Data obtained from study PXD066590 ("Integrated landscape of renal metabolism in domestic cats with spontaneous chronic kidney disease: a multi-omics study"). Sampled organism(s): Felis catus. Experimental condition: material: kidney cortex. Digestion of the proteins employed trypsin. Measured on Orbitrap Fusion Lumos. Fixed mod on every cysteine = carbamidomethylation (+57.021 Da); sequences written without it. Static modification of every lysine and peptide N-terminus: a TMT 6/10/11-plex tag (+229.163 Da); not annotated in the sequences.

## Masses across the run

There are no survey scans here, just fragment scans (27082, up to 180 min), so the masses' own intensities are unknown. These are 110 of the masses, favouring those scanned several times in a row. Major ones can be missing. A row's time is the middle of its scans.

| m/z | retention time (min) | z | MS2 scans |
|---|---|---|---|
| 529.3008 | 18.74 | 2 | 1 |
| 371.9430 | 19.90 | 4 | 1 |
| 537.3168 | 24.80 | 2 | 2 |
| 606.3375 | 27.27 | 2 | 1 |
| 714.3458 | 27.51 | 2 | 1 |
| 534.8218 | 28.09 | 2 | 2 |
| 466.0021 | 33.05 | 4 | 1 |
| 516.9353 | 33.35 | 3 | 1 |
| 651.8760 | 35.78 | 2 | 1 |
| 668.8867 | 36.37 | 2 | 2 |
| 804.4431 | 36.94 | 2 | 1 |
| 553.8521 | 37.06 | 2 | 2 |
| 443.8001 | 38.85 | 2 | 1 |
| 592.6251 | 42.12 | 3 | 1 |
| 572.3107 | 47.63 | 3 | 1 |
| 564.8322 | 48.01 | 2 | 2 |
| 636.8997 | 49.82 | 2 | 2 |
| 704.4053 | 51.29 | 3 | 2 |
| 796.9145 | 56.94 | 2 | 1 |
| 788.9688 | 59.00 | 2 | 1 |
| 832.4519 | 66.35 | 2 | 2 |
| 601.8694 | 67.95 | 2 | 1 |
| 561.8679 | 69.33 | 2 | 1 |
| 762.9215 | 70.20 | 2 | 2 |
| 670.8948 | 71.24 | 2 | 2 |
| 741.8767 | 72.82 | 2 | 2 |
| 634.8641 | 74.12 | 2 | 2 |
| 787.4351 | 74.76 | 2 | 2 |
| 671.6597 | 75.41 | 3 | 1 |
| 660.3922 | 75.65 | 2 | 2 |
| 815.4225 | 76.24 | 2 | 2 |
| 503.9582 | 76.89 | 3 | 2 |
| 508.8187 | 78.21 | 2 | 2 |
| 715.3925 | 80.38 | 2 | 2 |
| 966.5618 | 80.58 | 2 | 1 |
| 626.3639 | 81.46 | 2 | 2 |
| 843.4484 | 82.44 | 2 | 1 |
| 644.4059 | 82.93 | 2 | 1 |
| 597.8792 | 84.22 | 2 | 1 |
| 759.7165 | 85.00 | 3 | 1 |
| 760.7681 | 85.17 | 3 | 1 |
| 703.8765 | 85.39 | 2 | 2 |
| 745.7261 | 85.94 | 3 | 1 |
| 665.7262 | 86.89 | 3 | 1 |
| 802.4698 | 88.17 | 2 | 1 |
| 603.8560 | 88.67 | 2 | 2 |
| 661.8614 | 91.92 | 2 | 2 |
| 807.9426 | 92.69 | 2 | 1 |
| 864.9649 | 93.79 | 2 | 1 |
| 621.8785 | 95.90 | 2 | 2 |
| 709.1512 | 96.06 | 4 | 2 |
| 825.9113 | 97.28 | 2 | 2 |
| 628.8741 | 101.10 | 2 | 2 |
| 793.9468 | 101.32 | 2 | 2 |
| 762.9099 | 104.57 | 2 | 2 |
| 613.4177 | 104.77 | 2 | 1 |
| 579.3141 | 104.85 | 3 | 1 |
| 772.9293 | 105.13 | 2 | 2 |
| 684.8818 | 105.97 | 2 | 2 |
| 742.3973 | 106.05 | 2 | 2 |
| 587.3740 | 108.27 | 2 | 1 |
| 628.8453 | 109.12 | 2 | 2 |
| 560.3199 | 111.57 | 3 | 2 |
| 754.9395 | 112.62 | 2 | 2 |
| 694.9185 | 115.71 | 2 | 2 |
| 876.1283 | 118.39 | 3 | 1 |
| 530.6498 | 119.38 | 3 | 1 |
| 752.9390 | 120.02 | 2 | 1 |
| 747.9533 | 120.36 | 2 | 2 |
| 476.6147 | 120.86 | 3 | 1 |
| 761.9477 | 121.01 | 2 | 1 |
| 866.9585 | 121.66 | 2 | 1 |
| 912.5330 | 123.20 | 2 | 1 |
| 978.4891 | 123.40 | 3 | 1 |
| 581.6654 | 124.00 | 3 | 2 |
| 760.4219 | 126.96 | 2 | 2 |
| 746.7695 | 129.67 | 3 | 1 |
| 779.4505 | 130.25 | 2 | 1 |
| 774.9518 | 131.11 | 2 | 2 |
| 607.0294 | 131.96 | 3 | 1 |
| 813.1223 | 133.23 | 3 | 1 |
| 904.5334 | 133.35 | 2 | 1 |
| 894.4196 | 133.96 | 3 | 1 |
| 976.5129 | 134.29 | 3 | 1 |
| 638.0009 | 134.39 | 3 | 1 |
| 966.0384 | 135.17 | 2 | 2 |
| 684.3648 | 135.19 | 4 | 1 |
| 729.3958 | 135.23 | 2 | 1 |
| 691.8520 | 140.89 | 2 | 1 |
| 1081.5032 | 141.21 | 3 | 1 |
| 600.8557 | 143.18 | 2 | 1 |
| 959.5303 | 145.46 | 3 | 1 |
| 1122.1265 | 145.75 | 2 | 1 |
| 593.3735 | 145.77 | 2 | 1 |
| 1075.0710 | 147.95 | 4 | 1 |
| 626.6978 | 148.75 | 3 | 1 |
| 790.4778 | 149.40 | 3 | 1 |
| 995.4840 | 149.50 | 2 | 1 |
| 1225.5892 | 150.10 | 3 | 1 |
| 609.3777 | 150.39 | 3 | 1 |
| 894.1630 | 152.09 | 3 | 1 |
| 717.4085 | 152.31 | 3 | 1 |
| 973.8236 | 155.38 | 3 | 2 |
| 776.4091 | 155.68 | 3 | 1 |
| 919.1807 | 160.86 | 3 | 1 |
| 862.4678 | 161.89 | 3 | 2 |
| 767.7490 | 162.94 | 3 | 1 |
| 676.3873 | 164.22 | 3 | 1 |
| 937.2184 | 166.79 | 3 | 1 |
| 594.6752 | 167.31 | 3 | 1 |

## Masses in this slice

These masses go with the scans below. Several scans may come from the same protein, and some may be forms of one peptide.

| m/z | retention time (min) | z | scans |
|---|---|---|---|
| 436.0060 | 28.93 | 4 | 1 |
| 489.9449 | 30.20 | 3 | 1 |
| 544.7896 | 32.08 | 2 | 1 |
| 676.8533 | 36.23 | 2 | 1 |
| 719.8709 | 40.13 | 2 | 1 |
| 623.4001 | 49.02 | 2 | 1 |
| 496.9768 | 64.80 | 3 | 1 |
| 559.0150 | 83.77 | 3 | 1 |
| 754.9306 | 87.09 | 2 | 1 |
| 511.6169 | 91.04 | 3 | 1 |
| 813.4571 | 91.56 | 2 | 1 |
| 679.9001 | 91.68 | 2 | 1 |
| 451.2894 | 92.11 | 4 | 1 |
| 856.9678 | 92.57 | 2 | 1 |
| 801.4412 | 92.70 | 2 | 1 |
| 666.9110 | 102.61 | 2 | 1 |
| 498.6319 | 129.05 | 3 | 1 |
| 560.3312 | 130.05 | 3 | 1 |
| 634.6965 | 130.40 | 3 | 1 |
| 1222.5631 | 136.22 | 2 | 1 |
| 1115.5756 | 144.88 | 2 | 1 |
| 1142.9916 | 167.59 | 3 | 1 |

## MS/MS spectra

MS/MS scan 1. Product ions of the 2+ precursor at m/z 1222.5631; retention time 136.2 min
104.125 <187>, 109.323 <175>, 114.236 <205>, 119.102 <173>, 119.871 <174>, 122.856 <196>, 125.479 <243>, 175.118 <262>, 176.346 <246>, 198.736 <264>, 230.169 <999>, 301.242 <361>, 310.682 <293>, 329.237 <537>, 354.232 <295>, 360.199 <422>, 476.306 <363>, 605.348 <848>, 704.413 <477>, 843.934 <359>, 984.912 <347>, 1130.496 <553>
Peptide matches:
#1 VFEVMNSYDLGCGPGGGDNAR (confidence 90%)
Protein: C4a anaphylatoxin (A0ABI7YU38)
Fragment annotation: 230.169 intact tag, 605.348 b3, 1130.496 y12, 329.237 b1, 704.413 b4, 360.199 y3, 476.306 b2, 301.242 a1, 984.912 y19(2+), 175.118 y1

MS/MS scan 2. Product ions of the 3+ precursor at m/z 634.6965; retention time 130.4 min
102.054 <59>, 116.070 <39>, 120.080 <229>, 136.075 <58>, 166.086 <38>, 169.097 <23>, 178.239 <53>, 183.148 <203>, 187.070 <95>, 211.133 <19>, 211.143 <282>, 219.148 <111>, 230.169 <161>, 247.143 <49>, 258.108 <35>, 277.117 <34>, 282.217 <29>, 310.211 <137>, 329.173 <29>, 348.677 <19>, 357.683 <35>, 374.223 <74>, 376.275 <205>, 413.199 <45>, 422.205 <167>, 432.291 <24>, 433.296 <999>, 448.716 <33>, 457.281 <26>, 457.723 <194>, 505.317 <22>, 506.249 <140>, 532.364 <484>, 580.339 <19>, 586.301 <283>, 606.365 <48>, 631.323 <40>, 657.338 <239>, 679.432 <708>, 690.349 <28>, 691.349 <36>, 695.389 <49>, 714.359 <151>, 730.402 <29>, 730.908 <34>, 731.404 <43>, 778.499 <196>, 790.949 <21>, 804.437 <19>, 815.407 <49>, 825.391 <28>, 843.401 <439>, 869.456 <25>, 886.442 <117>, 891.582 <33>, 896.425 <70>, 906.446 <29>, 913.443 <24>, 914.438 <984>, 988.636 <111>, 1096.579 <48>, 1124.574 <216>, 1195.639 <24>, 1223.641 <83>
Peptide matches:
#1 GSPN(+0.98)AGEAPLVFVGK (confidence 98%)
Protein: Cytosol aminopeptidase (LAP3, A0ABI7ZFA4)
Fragment annotation: 433.296 y2, 914.438 b8, 679.432 y4, 532.364 y3, 843.401 b7, 586.301 b4, 211.143 int PL, 657.338 b5, 120.080 imm(F), 1124.574 b10, 376.275 y1, 183.148 int PL-CO, 778.499 y5, 230.169 intact tag, 714.359 b6, 310.211 int PLV, 886.442 a8, 988.636 y7, 219.148 int VF-CO, 187.070 int N(+0.98)A, 1223.641 b11, 374.223 b2, 896.425 b8-H2O, 102.054 imm(E), 815.407 a7, 247.143 int VF, 1096.579 a10, 258.108 int AGE, 891.582 y6, 825.391 b7-H2O, 457.281 int PLVF, 169.097 int AP

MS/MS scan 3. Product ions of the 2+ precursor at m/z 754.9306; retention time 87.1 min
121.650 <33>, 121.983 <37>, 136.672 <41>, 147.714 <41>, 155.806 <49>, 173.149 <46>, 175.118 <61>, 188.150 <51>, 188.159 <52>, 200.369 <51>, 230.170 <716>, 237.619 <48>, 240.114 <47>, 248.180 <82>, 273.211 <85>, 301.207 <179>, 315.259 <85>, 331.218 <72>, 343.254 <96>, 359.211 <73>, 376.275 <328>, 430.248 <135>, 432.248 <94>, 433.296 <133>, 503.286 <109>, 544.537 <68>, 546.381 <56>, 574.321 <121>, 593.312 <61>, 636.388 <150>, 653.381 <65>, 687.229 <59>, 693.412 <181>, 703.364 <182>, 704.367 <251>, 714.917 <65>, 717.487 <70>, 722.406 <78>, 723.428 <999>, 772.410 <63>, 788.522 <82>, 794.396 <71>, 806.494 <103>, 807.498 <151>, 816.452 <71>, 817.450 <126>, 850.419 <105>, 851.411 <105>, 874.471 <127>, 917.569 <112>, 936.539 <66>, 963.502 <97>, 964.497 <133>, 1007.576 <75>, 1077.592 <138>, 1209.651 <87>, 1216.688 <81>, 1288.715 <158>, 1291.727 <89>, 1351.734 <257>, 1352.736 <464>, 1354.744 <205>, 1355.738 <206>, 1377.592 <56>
Peptide matches:
#1 AMAAELGPYK (confidence 99%)
Protein: Carbonyl reductase [NADPH] 2-like (A0ABI7Y459)
Fragment annotation: 230.170 intact tag, 376.275 y1, 703.364 b5, 693.412 y4, 301.207 b1, 636.388 y3, 574.321 b4, 503.286 b3, 806.494 y5, 432.248 b2, 273.211 a1, 816.452 b6
Probable co-eluting peptide: EAYEAGLIGK (2+), giving 430.248 b2, 433.296 y2, 546.381 y3, 593.312 b3, 850.419 b6, 963.502 b7

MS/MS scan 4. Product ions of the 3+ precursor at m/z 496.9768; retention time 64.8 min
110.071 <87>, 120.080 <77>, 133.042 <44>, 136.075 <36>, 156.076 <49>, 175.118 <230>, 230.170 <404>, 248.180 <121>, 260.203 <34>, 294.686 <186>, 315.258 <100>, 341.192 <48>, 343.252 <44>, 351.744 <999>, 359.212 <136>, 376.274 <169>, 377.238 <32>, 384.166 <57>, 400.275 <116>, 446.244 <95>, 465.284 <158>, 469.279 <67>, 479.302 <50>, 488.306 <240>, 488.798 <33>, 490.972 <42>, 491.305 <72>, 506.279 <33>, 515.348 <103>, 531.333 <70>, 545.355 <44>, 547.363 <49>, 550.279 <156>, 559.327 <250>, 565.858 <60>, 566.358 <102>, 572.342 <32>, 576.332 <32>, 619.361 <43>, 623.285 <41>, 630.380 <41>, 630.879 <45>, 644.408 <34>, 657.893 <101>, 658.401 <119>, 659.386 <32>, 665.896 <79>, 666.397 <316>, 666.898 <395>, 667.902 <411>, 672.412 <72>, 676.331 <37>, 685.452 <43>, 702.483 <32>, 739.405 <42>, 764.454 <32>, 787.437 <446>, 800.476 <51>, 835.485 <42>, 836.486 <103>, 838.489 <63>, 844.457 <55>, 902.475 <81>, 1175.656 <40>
Peptide matches:
#1 ESILDGLKR (confidence 50%)
#2 ESLIDGIKR (confidence 50%)
Protein: S-adenosyl-L-homocysteine hydrolase NAD binding domain-containing protein (AHCY, A0ABI7Z0G6)
Fragment annotation (first sequence): 351.744 y4(2+), 787.437 b5, 230.170 intact tag, 559.327 b3, 175.118 y1, 359.212 b1, 515.348 y2-NH3, 446.244 b2, 491.305 precursor-NH3(3+), 672.412 b4, 531.333 a3, 565.858 y8(2+), 844.457 b6, 800.476 y5-NH3, 685.452 y4-NH3, 490.972 precursor-H2O(3+), 702.483 y4

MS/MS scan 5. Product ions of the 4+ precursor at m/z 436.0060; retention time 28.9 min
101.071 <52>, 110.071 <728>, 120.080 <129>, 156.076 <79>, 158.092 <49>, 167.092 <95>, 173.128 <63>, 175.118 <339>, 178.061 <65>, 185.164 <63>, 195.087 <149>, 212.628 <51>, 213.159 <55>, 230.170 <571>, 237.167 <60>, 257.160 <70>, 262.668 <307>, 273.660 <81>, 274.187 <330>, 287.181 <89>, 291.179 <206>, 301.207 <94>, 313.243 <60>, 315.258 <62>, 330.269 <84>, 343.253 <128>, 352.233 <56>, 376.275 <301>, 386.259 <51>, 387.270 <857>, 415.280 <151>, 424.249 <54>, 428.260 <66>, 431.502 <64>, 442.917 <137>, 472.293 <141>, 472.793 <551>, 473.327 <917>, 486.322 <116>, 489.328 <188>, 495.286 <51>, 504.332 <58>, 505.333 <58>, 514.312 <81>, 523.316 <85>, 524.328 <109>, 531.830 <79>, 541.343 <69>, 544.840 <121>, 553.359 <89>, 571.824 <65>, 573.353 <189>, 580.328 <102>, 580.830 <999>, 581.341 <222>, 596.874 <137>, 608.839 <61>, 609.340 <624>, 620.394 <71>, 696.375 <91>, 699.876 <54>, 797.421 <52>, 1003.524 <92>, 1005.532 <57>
Peptide matches:
#1 IEKDTDGHLVR (confidence 99%)
Protein: PDZ domain-containing protein (PDZK1, A0ABI7ZKX1)
Fragment annotation: 580.830 b6(2+), 387.270 y3, 110.071 imm(H), 609.340 b7(2+), 230.170 intact tag, 472.793 b4(2+), 175.118 y1, 274.187 y2, 262.668 y4(2+), 291.179 y5(2+), 415.280 b3(2+), 195.087 int GH, 472.293 b2, 343.253 b1, 524.328 y4, 167.092 int GH-CO, 696.375 y6, 523.316 b5(2+), 514.312 b5-H2O(2+), 257.160 y2-NH3, 571.824 b6-H2O(2+), 431.502 precursor-H2O(4+), 185.164 int LV-CO, 315.258 a1, 213.159 int LV, 699.876 y10(2+), 797.421 y7, 158.092 y1-NH3

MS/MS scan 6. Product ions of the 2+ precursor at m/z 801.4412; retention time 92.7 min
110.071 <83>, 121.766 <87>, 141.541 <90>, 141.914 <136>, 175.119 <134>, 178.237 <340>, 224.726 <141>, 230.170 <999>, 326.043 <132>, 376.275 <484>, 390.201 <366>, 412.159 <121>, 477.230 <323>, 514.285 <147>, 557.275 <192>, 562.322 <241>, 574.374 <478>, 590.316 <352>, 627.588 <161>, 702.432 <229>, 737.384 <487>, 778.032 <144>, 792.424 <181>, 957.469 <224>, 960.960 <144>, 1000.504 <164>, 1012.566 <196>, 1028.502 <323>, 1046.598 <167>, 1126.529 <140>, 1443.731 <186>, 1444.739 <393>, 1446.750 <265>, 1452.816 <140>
Peptide matches:
#1 CSIFYGAPTK (confidence 99%)
Protein: C4a anaphylatoxin (A0ABI7YU38)
Fragment annotation: 230.170 intact tag, 737.384 b4, 376.275 y1, 574.374 y3, 390.201 b1, 590.316 b3, 477.230 b2, 1028.502 b7, 562.322 a3, 702.432 y5, 957.469 b6, 1012.566 y7, 1000.504 a7

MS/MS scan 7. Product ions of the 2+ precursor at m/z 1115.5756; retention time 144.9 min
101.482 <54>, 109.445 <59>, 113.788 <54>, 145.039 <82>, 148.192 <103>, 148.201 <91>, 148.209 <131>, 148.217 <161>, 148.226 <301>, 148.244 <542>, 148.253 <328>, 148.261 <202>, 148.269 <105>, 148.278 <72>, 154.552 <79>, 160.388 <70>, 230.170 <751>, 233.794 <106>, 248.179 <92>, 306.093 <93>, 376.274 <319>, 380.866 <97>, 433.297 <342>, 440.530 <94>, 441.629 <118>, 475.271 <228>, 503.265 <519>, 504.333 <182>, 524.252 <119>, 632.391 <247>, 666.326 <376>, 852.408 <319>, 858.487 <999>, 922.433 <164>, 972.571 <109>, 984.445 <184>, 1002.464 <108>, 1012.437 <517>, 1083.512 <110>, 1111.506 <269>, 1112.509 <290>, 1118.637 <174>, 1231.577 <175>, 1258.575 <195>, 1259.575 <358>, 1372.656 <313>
Peptide matches:
#1 SGEYWCVFLPEQAGK isolated at M+1 (confidence 99%)
Protein: Ig-like domain-containing protein (A0ABI8AEV8)
Fragment annotation: 858.487 y6, 230.170 intact tag, 503.265 b3, 1012.437 b6, 666.326 b4, 1259.575 b8 isotope, 433.297 y2, 852.408 b5, 376.274 y1, 1112.509 b7 isotope, 1111.506 b7, 632.391 y4, 475.271 a3, 1258.575 b8, 984.445 a6, 504.333 y3, 1118.637 y8, 1083.512 a7

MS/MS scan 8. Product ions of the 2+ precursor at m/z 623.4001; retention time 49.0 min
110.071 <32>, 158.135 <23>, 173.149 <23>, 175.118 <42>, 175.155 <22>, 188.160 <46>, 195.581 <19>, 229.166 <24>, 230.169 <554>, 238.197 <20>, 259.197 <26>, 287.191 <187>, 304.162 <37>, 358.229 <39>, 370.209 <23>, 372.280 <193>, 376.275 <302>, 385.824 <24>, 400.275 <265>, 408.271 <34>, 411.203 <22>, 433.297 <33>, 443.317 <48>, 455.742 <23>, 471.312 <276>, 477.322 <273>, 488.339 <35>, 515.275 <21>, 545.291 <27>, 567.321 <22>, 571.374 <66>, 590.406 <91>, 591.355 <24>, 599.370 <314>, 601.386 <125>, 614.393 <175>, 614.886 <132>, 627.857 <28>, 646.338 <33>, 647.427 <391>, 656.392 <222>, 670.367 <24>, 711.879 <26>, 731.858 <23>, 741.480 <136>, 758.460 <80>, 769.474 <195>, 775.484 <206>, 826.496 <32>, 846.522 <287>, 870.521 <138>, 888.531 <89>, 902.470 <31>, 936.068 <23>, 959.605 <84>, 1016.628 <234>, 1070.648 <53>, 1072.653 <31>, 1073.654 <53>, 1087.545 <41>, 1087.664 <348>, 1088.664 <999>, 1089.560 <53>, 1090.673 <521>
Peptide matches:
#1 GLAQGITK (confidence 99%)
Protein: Glutathione synthetase (GSS, A0ABI8A7W8)
Fragment annotation: 230.169 intact tag, 647.427 y4, 599.370 b4, 376.275 y1, 846.522 y6, 471.312 b3, 477.322 y2, 400.275 b2, 656.392 b5, 775.484 y5, 769.474 b6, 372.280 a2, 287.191 b1, 614.393 precursor-H2O(2+), 870.521 b7, 741.480 a6, 614.886 precursor-NH3(2+), 590.406 y3, 959.605 y7, 758.460 y5-NH3, 571.374 a4, 443.317 a3, 259.197 a1, 370.209 int LAQG

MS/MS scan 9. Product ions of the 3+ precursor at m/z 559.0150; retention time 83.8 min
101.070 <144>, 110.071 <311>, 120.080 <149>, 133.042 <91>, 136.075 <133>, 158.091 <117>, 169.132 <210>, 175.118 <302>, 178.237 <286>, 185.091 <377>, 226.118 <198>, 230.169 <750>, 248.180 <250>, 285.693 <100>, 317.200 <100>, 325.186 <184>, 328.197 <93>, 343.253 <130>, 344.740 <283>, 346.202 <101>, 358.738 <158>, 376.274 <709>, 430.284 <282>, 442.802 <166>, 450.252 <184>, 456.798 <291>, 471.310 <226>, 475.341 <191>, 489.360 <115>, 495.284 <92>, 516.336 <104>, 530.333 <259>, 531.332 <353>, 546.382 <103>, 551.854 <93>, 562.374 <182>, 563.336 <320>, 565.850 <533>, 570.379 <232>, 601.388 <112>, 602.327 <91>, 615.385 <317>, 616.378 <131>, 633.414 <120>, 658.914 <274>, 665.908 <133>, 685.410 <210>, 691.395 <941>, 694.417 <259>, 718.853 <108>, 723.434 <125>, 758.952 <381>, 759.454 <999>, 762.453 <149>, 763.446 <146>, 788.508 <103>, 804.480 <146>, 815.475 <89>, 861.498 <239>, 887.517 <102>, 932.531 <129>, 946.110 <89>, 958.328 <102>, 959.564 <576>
Peptide matches:
#1 EKPVFAVTGLR (confidence 99%)
Protein: Acylglycerol kinase, mitochondrial (AGK, A0ABI7YVQ5)
Fragment annotation: 230.169 intact tag, 959.564 y9, 565.850 b6(2+), 615.385 b7(2+), 175.118 y1, 456.798 b4(2+), 658.914 y10(2+), 694.417 b9(2+), 530.333 b5(2+), 685.410 b9-H2O(2+), 358.738 b2(2+), 120.080 imm(F), 763.446 y7, 665.908 b8(2+), 616.378 y6, 158.091 y1-NH3, 328.197 y3-NH3

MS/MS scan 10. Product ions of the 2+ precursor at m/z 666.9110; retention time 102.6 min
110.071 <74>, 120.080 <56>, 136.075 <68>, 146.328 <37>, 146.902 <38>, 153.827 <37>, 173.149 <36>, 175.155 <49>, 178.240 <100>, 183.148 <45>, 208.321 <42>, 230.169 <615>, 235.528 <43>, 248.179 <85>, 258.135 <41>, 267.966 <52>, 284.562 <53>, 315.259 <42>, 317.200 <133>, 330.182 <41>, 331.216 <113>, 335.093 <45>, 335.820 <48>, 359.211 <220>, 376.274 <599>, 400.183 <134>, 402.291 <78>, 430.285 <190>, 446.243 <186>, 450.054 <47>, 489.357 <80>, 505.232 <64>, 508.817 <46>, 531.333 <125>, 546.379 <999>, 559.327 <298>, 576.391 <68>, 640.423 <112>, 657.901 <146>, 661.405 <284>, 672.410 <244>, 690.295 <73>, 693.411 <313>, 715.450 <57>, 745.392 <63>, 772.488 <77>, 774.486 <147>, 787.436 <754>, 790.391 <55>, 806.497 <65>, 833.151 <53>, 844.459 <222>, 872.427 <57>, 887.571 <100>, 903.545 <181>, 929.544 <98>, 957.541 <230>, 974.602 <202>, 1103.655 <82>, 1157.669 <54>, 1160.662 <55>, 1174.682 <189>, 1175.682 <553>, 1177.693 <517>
Peptide matches:
#1 ESILDGLK (confidence 50%)
#2 ESLIDGIK (confidence 50%)
Protein: S-adenosyl-L-homocysteine hydrolase NAD binding domain-containing protein (AHCY, A0ABI7Z0G6)
Fragment annotation (first sequence): 546.379 y3, 787.436 b5, 230.169 intact tag, 376.274 y1, 559.327 b3, 661.405 y4, 672.410 b4, 957.541 b7, 844.459 b6, 359.211 b1, 974.602 y7, 446.243 b2, 774.486 y5, 657.901 precursor-H2O(2+), 531.333 a3, 331.216 a1, 887.571 y6, 929.544 a7, 489.357 y2

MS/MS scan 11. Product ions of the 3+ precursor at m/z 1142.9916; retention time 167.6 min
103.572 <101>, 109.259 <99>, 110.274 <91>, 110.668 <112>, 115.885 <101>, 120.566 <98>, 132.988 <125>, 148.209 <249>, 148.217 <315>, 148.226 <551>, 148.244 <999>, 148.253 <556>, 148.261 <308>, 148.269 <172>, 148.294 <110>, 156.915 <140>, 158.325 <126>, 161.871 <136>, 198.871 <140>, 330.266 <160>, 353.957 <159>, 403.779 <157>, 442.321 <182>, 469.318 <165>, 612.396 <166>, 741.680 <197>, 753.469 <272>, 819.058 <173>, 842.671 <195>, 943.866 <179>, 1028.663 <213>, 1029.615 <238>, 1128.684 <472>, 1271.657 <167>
Peptide matches:
#1 IVPVDIYVPGCPPTAEALLYGILQLQK isolated at M+1 (confidence 60%)
#2 something else (confidence 40%)
Protein: NADH dehydrogenase [ubiquinone] iron-sulfur protein 7, mitochondrial (NDUFS7, A0ABI8A0B3), if the peptide is right
Fragment annotation: 1128.684 b8, 753.469 b5, 1029.615 b7, 1028.663 y7, 442.321 b2

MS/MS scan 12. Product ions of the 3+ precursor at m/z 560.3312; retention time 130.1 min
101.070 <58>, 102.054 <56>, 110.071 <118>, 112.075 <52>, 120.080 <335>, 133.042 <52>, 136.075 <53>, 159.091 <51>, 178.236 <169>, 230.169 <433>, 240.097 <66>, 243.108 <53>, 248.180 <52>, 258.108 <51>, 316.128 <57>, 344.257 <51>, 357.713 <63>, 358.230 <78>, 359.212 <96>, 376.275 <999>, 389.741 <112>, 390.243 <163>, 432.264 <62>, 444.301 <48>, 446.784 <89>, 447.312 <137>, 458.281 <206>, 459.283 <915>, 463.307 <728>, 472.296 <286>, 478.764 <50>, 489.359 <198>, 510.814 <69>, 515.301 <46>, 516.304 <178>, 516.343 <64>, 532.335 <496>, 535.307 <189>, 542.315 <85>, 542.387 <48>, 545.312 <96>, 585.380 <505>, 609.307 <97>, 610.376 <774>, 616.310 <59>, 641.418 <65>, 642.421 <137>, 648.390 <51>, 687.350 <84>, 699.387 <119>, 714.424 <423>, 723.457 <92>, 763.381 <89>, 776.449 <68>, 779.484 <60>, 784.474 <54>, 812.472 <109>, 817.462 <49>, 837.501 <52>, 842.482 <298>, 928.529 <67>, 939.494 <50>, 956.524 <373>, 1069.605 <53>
Peptide matches:
#1 EILEQNLFSK (confidence 99%)
Protein: Protein HTATIP2 (HTATIP2, A0ABI7Z7N9)
Fragment annotation: 376.275 y1, 610.376 y3, 463.307 y2, 585.380 b3, 230.169 intact tag, 714.424 b4, 956.524 b6, 120.080 imm(F), 842.482 b5, 472.296 b2, 359.212 b1, 723.457 y4, 928.529 a6, 240.097 int EQ-H2O, 101.070 imm(Q), 102.054 imm(E), 243.108 int QN, 1069.605 b7, 837.501 y5, 258.108 int EQ, 939.494 b6-NH3, 444.301 a2

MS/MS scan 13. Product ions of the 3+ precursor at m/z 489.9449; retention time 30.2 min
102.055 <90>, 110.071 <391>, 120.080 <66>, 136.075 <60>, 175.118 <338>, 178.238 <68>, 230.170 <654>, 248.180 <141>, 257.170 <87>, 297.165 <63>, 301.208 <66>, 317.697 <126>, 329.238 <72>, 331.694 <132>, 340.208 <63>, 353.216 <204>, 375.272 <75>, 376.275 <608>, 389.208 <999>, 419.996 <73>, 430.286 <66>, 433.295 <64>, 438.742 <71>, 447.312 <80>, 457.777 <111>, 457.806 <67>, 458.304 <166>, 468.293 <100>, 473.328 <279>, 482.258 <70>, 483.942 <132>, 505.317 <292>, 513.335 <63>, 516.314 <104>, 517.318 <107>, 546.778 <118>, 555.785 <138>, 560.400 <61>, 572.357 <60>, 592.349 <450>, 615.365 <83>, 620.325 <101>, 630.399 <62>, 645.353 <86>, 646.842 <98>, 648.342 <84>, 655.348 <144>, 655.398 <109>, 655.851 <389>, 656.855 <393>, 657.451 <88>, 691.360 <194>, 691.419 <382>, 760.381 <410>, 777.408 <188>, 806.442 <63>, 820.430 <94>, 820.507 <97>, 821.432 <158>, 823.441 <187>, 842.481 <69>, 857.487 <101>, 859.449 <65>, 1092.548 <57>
Peptide matches:
#1 RFEDVSEK (confidence 99%)
Protein: Glutathione synthetase (GSS, A0ABI8A7W8)
Fragment annotation: 389.208 b4(2+), 230.170 intact tag, 376.275 y1, 592.349 y3, 760.381 b4-NH3, 691.419 y4, 505.317 y2, 777.408 b4, 331.694 b3(2+), 483.942 precursor-H2O(3+), 546.778 b7(2+), 516.314 b2-NH3, 102.055 imm(E), 645.353 b3-NH3, 438.742 b5(2+), 482.258 b6(2+), 120.080 imm(F), 859.449 b5-NH3, 806.442 y5, 1092.548 b7

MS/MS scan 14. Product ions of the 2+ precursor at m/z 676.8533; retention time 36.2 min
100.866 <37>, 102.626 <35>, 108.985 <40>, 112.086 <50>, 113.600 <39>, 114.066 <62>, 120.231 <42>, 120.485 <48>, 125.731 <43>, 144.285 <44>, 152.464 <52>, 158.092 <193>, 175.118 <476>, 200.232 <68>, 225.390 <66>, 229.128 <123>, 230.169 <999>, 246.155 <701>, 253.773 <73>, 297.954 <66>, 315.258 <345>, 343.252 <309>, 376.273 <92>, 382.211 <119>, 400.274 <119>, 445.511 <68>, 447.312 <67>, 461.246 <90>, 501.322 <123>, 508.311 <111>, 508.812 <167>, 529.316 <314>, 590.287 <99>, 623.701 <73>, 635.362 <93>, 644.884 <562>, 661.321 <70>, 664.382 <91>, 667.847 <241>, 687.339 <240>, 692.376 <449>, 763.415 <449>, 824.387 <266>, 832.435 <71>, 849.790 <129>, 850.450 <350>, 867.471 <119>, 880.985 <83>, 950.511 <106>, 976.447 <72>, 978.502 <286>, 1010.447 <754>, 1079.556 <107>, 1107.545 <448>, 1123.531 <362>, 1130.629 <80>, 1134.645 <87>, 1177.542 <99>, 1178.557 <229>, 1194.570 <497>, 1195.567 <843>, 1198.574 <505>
Peptide matches:
#1 LGEYASQEAR (confidence 99%)
Protein: C4a anaphylatoxin (A0ABI7YU38)
Fragment annotation: 230.169 intact tag, 1010.447 y9, 246.155 y2, 175.118 y1, 763.415 b5, 692.376 b4, 1107.545 b8, 850.450 b6, 315.258 a1, 529.316 b3, 343.252 b1, 978.502 b7, 824.387 y7, 667.847 precursor-H2O(2+), 158.092 y1-NH3, 501.322 a3, 229.128 y2-NH3, 400.274 b2, 1079.556 a8, 950.511 a7, 590.287 y5, 664.382 a4, 832.435 b6-H2O, 661.321 y6, 112.086 imm(R-NH3)

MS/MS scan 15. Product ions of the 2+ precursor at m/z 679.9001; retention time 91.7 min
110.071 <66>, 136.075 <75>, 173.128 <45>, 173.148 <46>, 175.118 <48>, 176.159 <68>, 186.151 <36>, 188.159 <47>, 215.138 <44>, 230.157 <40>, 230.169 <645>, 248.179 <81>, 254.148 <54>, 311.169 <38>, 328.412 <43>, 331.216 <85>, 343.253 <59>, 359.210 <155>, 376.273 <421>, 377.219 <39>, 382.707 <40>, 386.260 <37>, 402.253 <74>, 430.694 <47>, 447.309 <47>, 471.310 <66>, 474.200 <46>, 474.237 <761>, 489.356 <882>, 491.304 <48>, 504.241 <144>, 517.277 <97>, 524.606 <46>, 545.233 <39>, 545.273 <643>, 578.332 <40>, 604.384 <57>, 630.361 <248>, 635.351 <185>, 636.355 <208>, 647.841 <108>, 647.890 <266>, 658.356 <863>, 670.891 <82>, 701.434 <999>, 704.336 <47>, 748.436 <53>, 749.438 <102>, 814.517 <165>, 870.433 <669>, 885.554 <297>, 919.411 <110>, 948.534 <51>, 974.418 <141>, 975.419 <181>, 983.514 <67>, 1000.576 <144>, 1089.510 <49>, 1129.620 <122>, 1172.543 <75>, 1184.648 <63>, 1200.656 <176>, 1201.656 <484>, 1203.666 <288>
Peptide matches:
#1 EDALPDLK (confidence 99%)
Protein: Ig-like domain-containing protein (A0ABI8AEV8)
Fragment annotation: 701.434 y4, 489.356 y2, 658.356 b4, 474.237 b2, 870.433 b6, 230.169 intact tag, 545.273 b3, 376.273 y1, 885.554 y6, 630.361 a4, 814.517 y5, 359.210 b1, 1000.576 y7, 517.277 a3, 331.216 a1, 670.891 precursor-H2O(2+), 983.514 b7, 604.384 y3

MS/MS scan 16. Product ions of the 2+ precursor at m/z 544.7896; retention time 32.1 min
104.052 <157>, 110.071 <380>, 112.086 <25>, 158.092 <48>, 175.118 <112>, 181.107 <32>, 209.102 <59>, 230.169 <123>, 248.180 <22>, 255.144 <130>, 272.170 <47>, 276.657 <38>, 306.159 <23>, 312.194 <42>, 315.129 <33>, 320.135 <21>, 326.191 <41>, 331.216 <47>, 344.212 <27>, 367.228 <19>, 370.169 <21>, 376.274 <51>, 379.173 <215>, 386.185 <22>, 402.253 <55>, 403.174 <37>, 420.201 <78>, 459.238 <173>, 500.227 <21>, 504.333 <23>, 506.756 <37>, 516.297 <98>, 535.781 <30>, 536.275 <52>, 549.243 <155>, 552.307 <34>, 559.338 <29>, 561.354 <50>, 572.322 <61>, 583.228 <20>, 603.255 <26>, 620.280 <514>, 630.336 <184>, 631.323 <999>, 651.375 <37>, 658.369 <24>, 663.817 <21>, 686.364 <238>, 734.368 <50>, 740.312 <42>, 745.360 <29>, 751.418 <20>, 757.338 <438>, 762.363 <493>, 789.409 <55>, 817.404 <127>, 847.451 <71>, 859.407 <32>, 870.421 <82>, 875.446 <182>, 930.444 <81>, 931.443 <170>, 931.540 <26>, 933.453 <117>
Peptide matches:
#1 NDLNMPR (confidence 99%)
Protein: alcohol dehydrogenase (ADH1C, A0ABI7ZWV5)
Fragment annotation: 686.364 b4, 630.336 y5, 459.238 b2, 104.052 imm(M), 255.144 y2-NH3, 817.404 b5, 230.169 intact tag, 175.118 y1, 572.322 b3, 789.409 a5, 536.275 precursor-NH3(2+), 158.092 y1-NH3, 272.170 y2, 535.781 precursor-H2O(2+), 745.360 y6, 344.212 b1, 112.086 imm(R-NH3), 658.369 a4, 386.185 y3-NH3, 500.227 y4-NH3
Probable co-eluting peptide: TANDMIHAENMR (3+), giving 306.159 y2, 402.253 b2, 420.201 y3, 516.297 b3, 549.243 y4, 620.280 y5, 631.323 b4, 757.338 y6, 762.363 b5, 870.421 y7, 875.446 b6

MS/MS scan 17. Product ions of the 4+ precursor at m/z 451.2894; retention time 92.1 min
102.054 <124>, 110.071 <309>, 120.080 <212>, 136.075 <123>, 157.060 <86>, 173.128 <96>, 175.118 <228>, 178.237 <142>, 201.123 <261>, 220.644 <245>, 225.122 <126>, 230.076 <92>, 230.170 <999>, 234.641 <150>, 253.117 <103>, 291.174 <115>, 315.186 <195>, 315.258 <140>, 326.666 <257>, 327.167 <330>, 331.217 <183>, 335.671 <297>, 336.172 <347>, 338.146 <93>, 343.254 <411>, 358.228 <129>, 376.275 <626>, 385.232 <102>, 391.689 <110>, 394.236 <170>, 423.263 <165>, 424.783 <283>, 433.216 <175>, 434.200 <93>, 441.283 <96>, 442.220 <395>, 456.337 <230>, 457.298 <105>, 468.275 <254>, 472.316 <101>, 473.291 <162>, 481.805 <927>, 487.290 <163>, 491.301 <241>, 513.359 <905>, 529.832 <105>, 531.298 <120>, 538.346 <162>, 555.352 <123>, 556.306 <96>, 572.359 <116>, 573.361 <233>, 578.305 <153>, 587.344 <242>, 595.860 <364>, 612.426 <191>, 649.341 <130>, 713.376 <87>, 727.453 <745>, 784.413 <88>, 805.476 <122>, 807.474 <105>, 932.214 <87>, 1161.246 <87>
Peptide matches:
#1 IIGVDINKDK (confidence 99%)
Protein: alcohol dehydrogenase (ADH1C, A0ABI7ZWV5)
Fragment annotation: 230.170 intact tag, 481.805 y4(2+), 513.359 b3, 727.453 b5, 376.275 y1, 343.254 b1, 595.860 y6(2+), 424.783 y3(2+), 587.344 y6-NH3(2+), 491.301 y2, 456.337 b2, 612.426 b4, 473.291 y2-H2O, 538.346 y5(2+), 315.258 a1, 529.832 y5-NH3(2+)

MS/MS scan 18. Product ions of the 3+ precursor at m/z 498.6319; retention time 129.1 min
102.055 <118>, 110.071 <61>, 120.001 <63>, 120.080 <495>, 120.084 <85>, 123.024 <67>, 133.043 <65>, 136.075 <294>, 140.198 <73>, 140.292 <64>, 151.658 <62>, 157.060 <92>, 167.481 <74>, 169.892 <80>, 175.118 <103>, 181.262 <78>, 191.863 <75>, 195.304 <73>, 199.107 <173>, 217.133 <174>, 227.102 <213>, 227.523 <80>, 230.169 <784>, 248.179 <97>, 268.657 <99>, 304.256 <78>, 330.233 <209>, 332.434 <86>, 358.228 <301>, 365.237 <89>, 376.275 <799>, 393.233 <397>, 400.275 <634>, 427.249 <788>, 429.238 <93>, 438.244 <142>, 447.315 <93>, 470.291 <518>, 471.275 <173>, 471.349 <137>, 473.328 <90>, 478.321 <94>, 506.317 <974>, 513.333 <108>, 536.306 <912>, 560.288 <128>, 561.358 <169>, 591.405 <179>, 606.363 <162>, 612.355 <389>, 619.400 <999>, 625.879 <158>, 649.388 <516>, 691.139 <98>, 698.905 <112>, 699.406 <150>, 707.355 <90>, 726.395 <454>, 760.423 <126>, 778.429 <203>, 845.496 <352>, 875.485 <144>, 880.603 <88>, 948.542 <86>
Peptide matches:
#1 YLIPELCK (confidence 99%)
Protein: Methylthioribulose-1-phosphate dehydratase (APIP, A0ABI7YLJ1)
Fragment annotation: 619.400 b3, 506.317 b2, 536.306 y2, 376.275 y1, 230.169 intact tag, 649.388 y3, 393.233 b1, 845.496 b5, 136.075 imm(Y), 227.102 int PE, 778.429 y4, 591.405 a3, 199.107 int PE-CO, 875.485 y5, 438.244 y5(2+), 760.423 y4-H2O, 102.055 imm(E), 268.657 y2(2+), 478.321 a2, 429.238 y5-H2O(2+), 365.237 a1, 133.043 imm(C(cam))

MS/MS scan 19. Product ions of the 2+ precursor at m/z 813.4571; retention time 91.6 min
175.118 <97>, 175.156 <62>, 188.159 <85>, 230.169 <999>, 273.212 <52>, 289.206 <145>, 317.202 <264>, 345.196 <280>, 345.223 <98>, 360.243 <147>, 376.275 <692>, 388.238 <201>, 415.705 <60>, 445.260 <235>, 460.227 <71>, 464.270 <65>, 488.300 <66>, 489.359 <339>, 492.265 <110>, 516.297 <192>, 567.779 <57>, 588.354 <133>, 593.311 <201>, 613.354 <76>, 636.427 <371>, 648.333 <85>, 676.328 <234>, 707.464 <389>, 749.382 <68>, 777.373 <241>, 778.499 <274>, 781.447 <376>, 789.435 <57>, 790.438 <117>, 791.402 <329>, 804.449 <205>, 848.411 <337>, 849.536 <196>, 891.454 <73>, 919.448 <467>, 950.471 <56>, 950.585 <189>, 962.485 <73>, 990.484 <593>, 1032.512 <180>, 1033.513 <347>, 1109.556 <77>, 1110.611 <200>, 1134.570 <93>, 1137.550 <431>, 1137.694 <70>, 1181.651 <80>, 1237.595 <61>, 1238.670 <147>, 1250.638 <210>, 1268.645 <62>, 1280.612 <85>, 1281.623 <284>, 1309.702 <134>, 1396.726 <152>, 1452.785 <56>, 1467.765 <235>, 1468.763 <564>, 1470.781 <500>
Peptide matches:
#1 SAGACTAAAFLK (confidence 99%)
Protein: Cytosol aminopeptidase (LAP3, A0ABI7ZFA4)
Fragment annotation: 230.169 intact tag, 376.275 y1, 990.484 b9, 919.448 b8, 1137.550 b10, 707.464 y4, 636.427 y3, 489.359 y2, 848.411 b7, 778.499 y5, 317.202 b1, 777.373 b6, 445.260 b3, 676.328 b5, 1250.638 b11, 804.449 precursor-H2O(2+), 388.238 b2, 1110.611 y8, 849.536 y6, 516.297 b4, 950.585 y7, 360.243 a2, 1238.670 y10, 289.206 a1, 1309.702 y11, 648.333 a5, 1181.651 y9, 1109.556 a10, 962.485 a9, 891.454 a8, 749.382 a6, 488.300 a4

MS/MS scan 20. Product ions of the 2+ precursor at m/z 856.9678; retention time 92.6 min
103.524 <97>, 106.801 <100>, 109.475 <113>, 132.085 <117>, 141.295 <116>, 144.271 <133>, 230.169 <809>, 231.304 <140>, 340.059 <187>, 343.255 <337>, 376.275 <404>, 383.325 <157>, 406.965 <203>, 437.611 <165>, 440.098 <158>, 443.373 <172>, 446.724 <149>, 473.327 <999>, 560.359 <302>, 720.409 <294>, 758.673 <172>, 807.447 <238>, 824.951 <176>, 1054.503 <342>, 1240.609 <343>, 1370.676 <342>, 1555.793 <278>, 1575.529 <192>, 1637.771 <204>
Peptide matches:
#1 LFTESCSVSPK (confidence 99%)
Protein: Testis expressed 264, ER-phagy receptor (TEX264, A0ABI8AQ65)
Fragment annotation: 473.327 y2, 230.169 intact tag, 376.275 y1, 1240.609 b9, 1370.676 y10, 1054.503 b7, 343.255 b1, 560.359 y3, 720.409 b4, 807.447 b5

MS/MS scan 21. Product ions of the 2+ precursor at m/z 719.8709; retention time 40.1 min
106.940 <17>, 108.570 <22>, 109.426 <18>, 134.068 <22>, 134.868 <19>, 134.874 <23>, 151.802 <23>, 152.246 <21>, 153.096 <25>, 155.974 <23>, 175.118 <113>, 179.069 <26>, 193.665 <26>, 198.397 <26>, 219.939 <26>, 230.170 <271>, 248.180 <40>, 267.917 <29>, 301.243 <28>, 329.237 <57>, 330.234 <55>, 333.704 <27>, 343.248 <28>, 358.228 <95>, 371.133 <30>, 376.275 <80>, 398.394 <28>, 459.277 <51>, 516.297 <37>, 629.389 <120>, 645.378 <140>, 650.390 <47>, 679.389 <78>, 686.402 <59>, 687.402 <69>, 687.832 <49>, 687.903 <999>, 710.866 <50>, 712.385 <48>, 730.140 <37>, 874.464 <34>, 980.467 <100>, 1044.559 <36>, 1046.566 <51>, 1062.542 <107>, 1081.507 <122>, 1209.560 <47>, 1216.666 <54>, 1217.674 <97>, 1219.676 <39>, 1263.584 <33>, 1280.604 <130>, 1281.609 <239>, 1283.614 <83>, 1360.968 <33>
Peptide matches:
#1 QTGLGMGSTMAR (confidence 99%)
Protein: Major facilitator superfamily (MFS) profile domain-containing protein (SLC22A6, A0ABI7Z012)
Fragment annotation: 230.170 intact tag, 1081.507 y11, 175.118 y1, 1062.542 b9, 980.467 y10, 358.228 b1, 686.402 b5, 330.234 a1, 459.277 b2, 710.866 precursor-H2O(2+), 516.297 b3, 874.464 b7

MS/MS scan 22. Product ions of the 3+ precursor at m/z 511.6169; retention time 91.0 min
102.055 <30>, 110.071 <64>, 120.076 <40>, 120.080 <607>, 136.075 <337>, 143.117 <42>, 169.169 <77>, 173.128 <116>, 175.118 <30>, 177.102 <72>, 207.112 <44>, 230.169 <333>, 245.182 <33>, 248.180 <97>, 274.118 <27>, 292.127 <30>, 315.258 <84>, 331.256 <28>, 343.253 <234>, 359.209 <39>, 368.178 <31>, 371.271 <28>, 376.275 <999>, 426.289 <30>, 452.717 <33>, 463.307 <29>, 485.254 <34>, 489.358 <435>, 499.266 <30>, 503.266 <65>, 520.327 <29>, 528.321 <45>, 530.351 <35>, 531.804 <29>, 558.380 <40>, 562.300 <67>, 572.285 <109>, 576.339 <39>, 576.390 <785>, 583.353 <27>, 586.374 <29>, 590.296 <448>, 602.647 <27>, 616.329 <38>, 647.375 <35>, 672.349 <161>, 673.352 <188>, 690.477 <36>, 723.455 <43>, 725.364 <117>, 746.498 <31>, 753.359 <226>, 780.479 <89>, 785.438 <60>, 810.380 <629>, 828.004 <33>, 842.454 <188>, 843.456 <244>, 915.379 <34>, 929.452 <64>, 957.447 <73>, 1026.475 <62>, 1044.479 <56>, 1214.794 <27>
Peptide matches:
#1 EGSSYGFSLK (confidence 99%)
Protein: PDZ domain-containing protein (PDZK1, A0ABI7ZKX1)
Fragment annotation: 376.275 y1, 576.390 y3, 810.380 b6, 120.080 imm(F), 590.296 b4, 489.358 y2, 136.075 imm(Y), 230.169 intact tag, 753.359 b5, 725.364 a5, 572.285 b4-H2O, 780.479 y5, 957.447 b7, 562.300 a4, 503.266 b3, 929.452 a7, 1026.475 b8-H2O, 1044.479 b8, 723.455 y4, 558.380 y3-H2O, 359.209 b1, 485.254 b3-H2O, 245.182 y2(2+), 102.055 imm(E), 292.127 int GFS, 274.118 int GFS-H2O

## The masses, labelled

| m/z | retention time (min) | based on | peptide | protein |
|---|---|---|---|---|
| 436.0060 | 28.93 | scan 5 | IEKDTDGHLVR | PDZK1 |
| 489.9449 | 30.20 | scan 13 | RFEDVSEK | GSS |
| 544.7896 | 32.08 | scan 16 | NDLNMPR | ADH1C |
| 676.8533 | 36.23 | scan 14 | LGEYASQEAR | C4a anaphylatoxin (A0ABI7YU38) |
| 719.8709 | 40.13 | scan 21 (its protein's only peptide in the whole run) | QTGLGMGSTMAR | SLC22A6 (rests on one peptide) |
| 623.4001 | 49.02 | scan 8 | GLAQGITK | GSS |
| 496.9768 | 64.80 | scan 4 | ESILDGLKR (I or L uncertain) | AHCY |
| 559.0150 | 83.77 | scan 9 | EKPVFAVTGLR | AGK |
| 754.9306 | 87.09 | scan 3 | AMAAELGPYK | Carbonyl reductase [NADPH] 2-like (A0ABI7Y459) |
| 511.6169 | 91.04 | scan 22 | EGSSYGFSLK | PDZK1 |
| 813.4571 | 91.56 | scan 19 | SAGACTAAAFLK | LAP3 |
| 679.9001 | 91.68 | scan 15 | EDALPDLK | Ig-like domain-containing protein (A0ABI8AEV8) |
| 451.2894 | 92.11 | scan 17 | IIGVDINKDK | ADH1C |
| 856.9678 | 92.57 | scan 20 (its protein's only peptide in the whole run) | LFTESCSVSPK | TEX264 (rests on one peptide) |
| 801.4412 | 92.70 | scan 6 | CSIFYGAPTK | C4a anaphylatoxin (A0ABI7YU38) |
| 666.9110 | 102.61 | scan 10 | ESILDGLK (I or L uncertain) | AHCY |
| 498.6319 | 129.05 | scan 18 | YLIPELCK | APIP |
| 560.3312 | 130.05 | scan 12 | EILEQNLFSK | HTATIP2 |
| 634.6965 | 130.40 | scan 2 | GSPN(+0.98)AGEAPLVFVGK | LAP3 |
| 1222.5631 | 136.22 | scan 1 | VFEVMNSYDLGCGPGGGDNAR | C4a anaphylatoxin (A0ABI7YU38) |
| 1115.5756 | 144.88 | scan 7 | SGEYWCVFLPEQAGK isolated at M+1 | Ig-like domain-containing protein (A0ABI8AEV8) |
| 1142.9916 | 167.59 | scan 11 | IVPVDIYVPGCPPTAEALLYGILQLQK isolated at M+1 (uncertain) | NDUFS7, if the peptide is right |

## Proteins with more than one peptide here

- Scans 1, 6 and 14: 3 peptides of C4a anaphylatoxin (A0ABI7YU38). These scans cover residues 728-748, 795-804 and 1670-1679 of its 1848 residues.
- Scans 2 and 19: 2 peptides of Cytosol aminopeptidase (LAP3, A0ABI7ZFA4). These scans cover residues 268-282 and 458-469 of its 519 residues.
- Scans 4 and 10: 2 peptides of S-adenosyl-L-homocysteine hydrolase NAD binding domain-containing protein (AHCY, A0ABI7Z0G6). These scans cover residues 205-213 of its 440 residues.
- Scans 5 and 22: 2 peptides of PDZ domain-containing protein (PDZK1, A0ABI7ZKX1). These scans cover residues 101-111 and 216-225 of its 592 residues.
- Scans 7 and 15: 2 peptides of Ig-like domain-containing protein (A0ABI8AEV8). These scans cover residues 113-120 and 131-145 of its 349 residues.
- Scans 8 and 13: 2 peptides of Glutathione synthetase (GSS, A0ABI8A7W8). These scans cover residues 187-194 and 238-245 of its 506 residues.
- Scans 16 and 17: 2 peptides of alcohol dehydrogenase (ADH1C, A0ABI7ZWV5). These scans cover residues 115-121 and 220-229 of its 375 residues.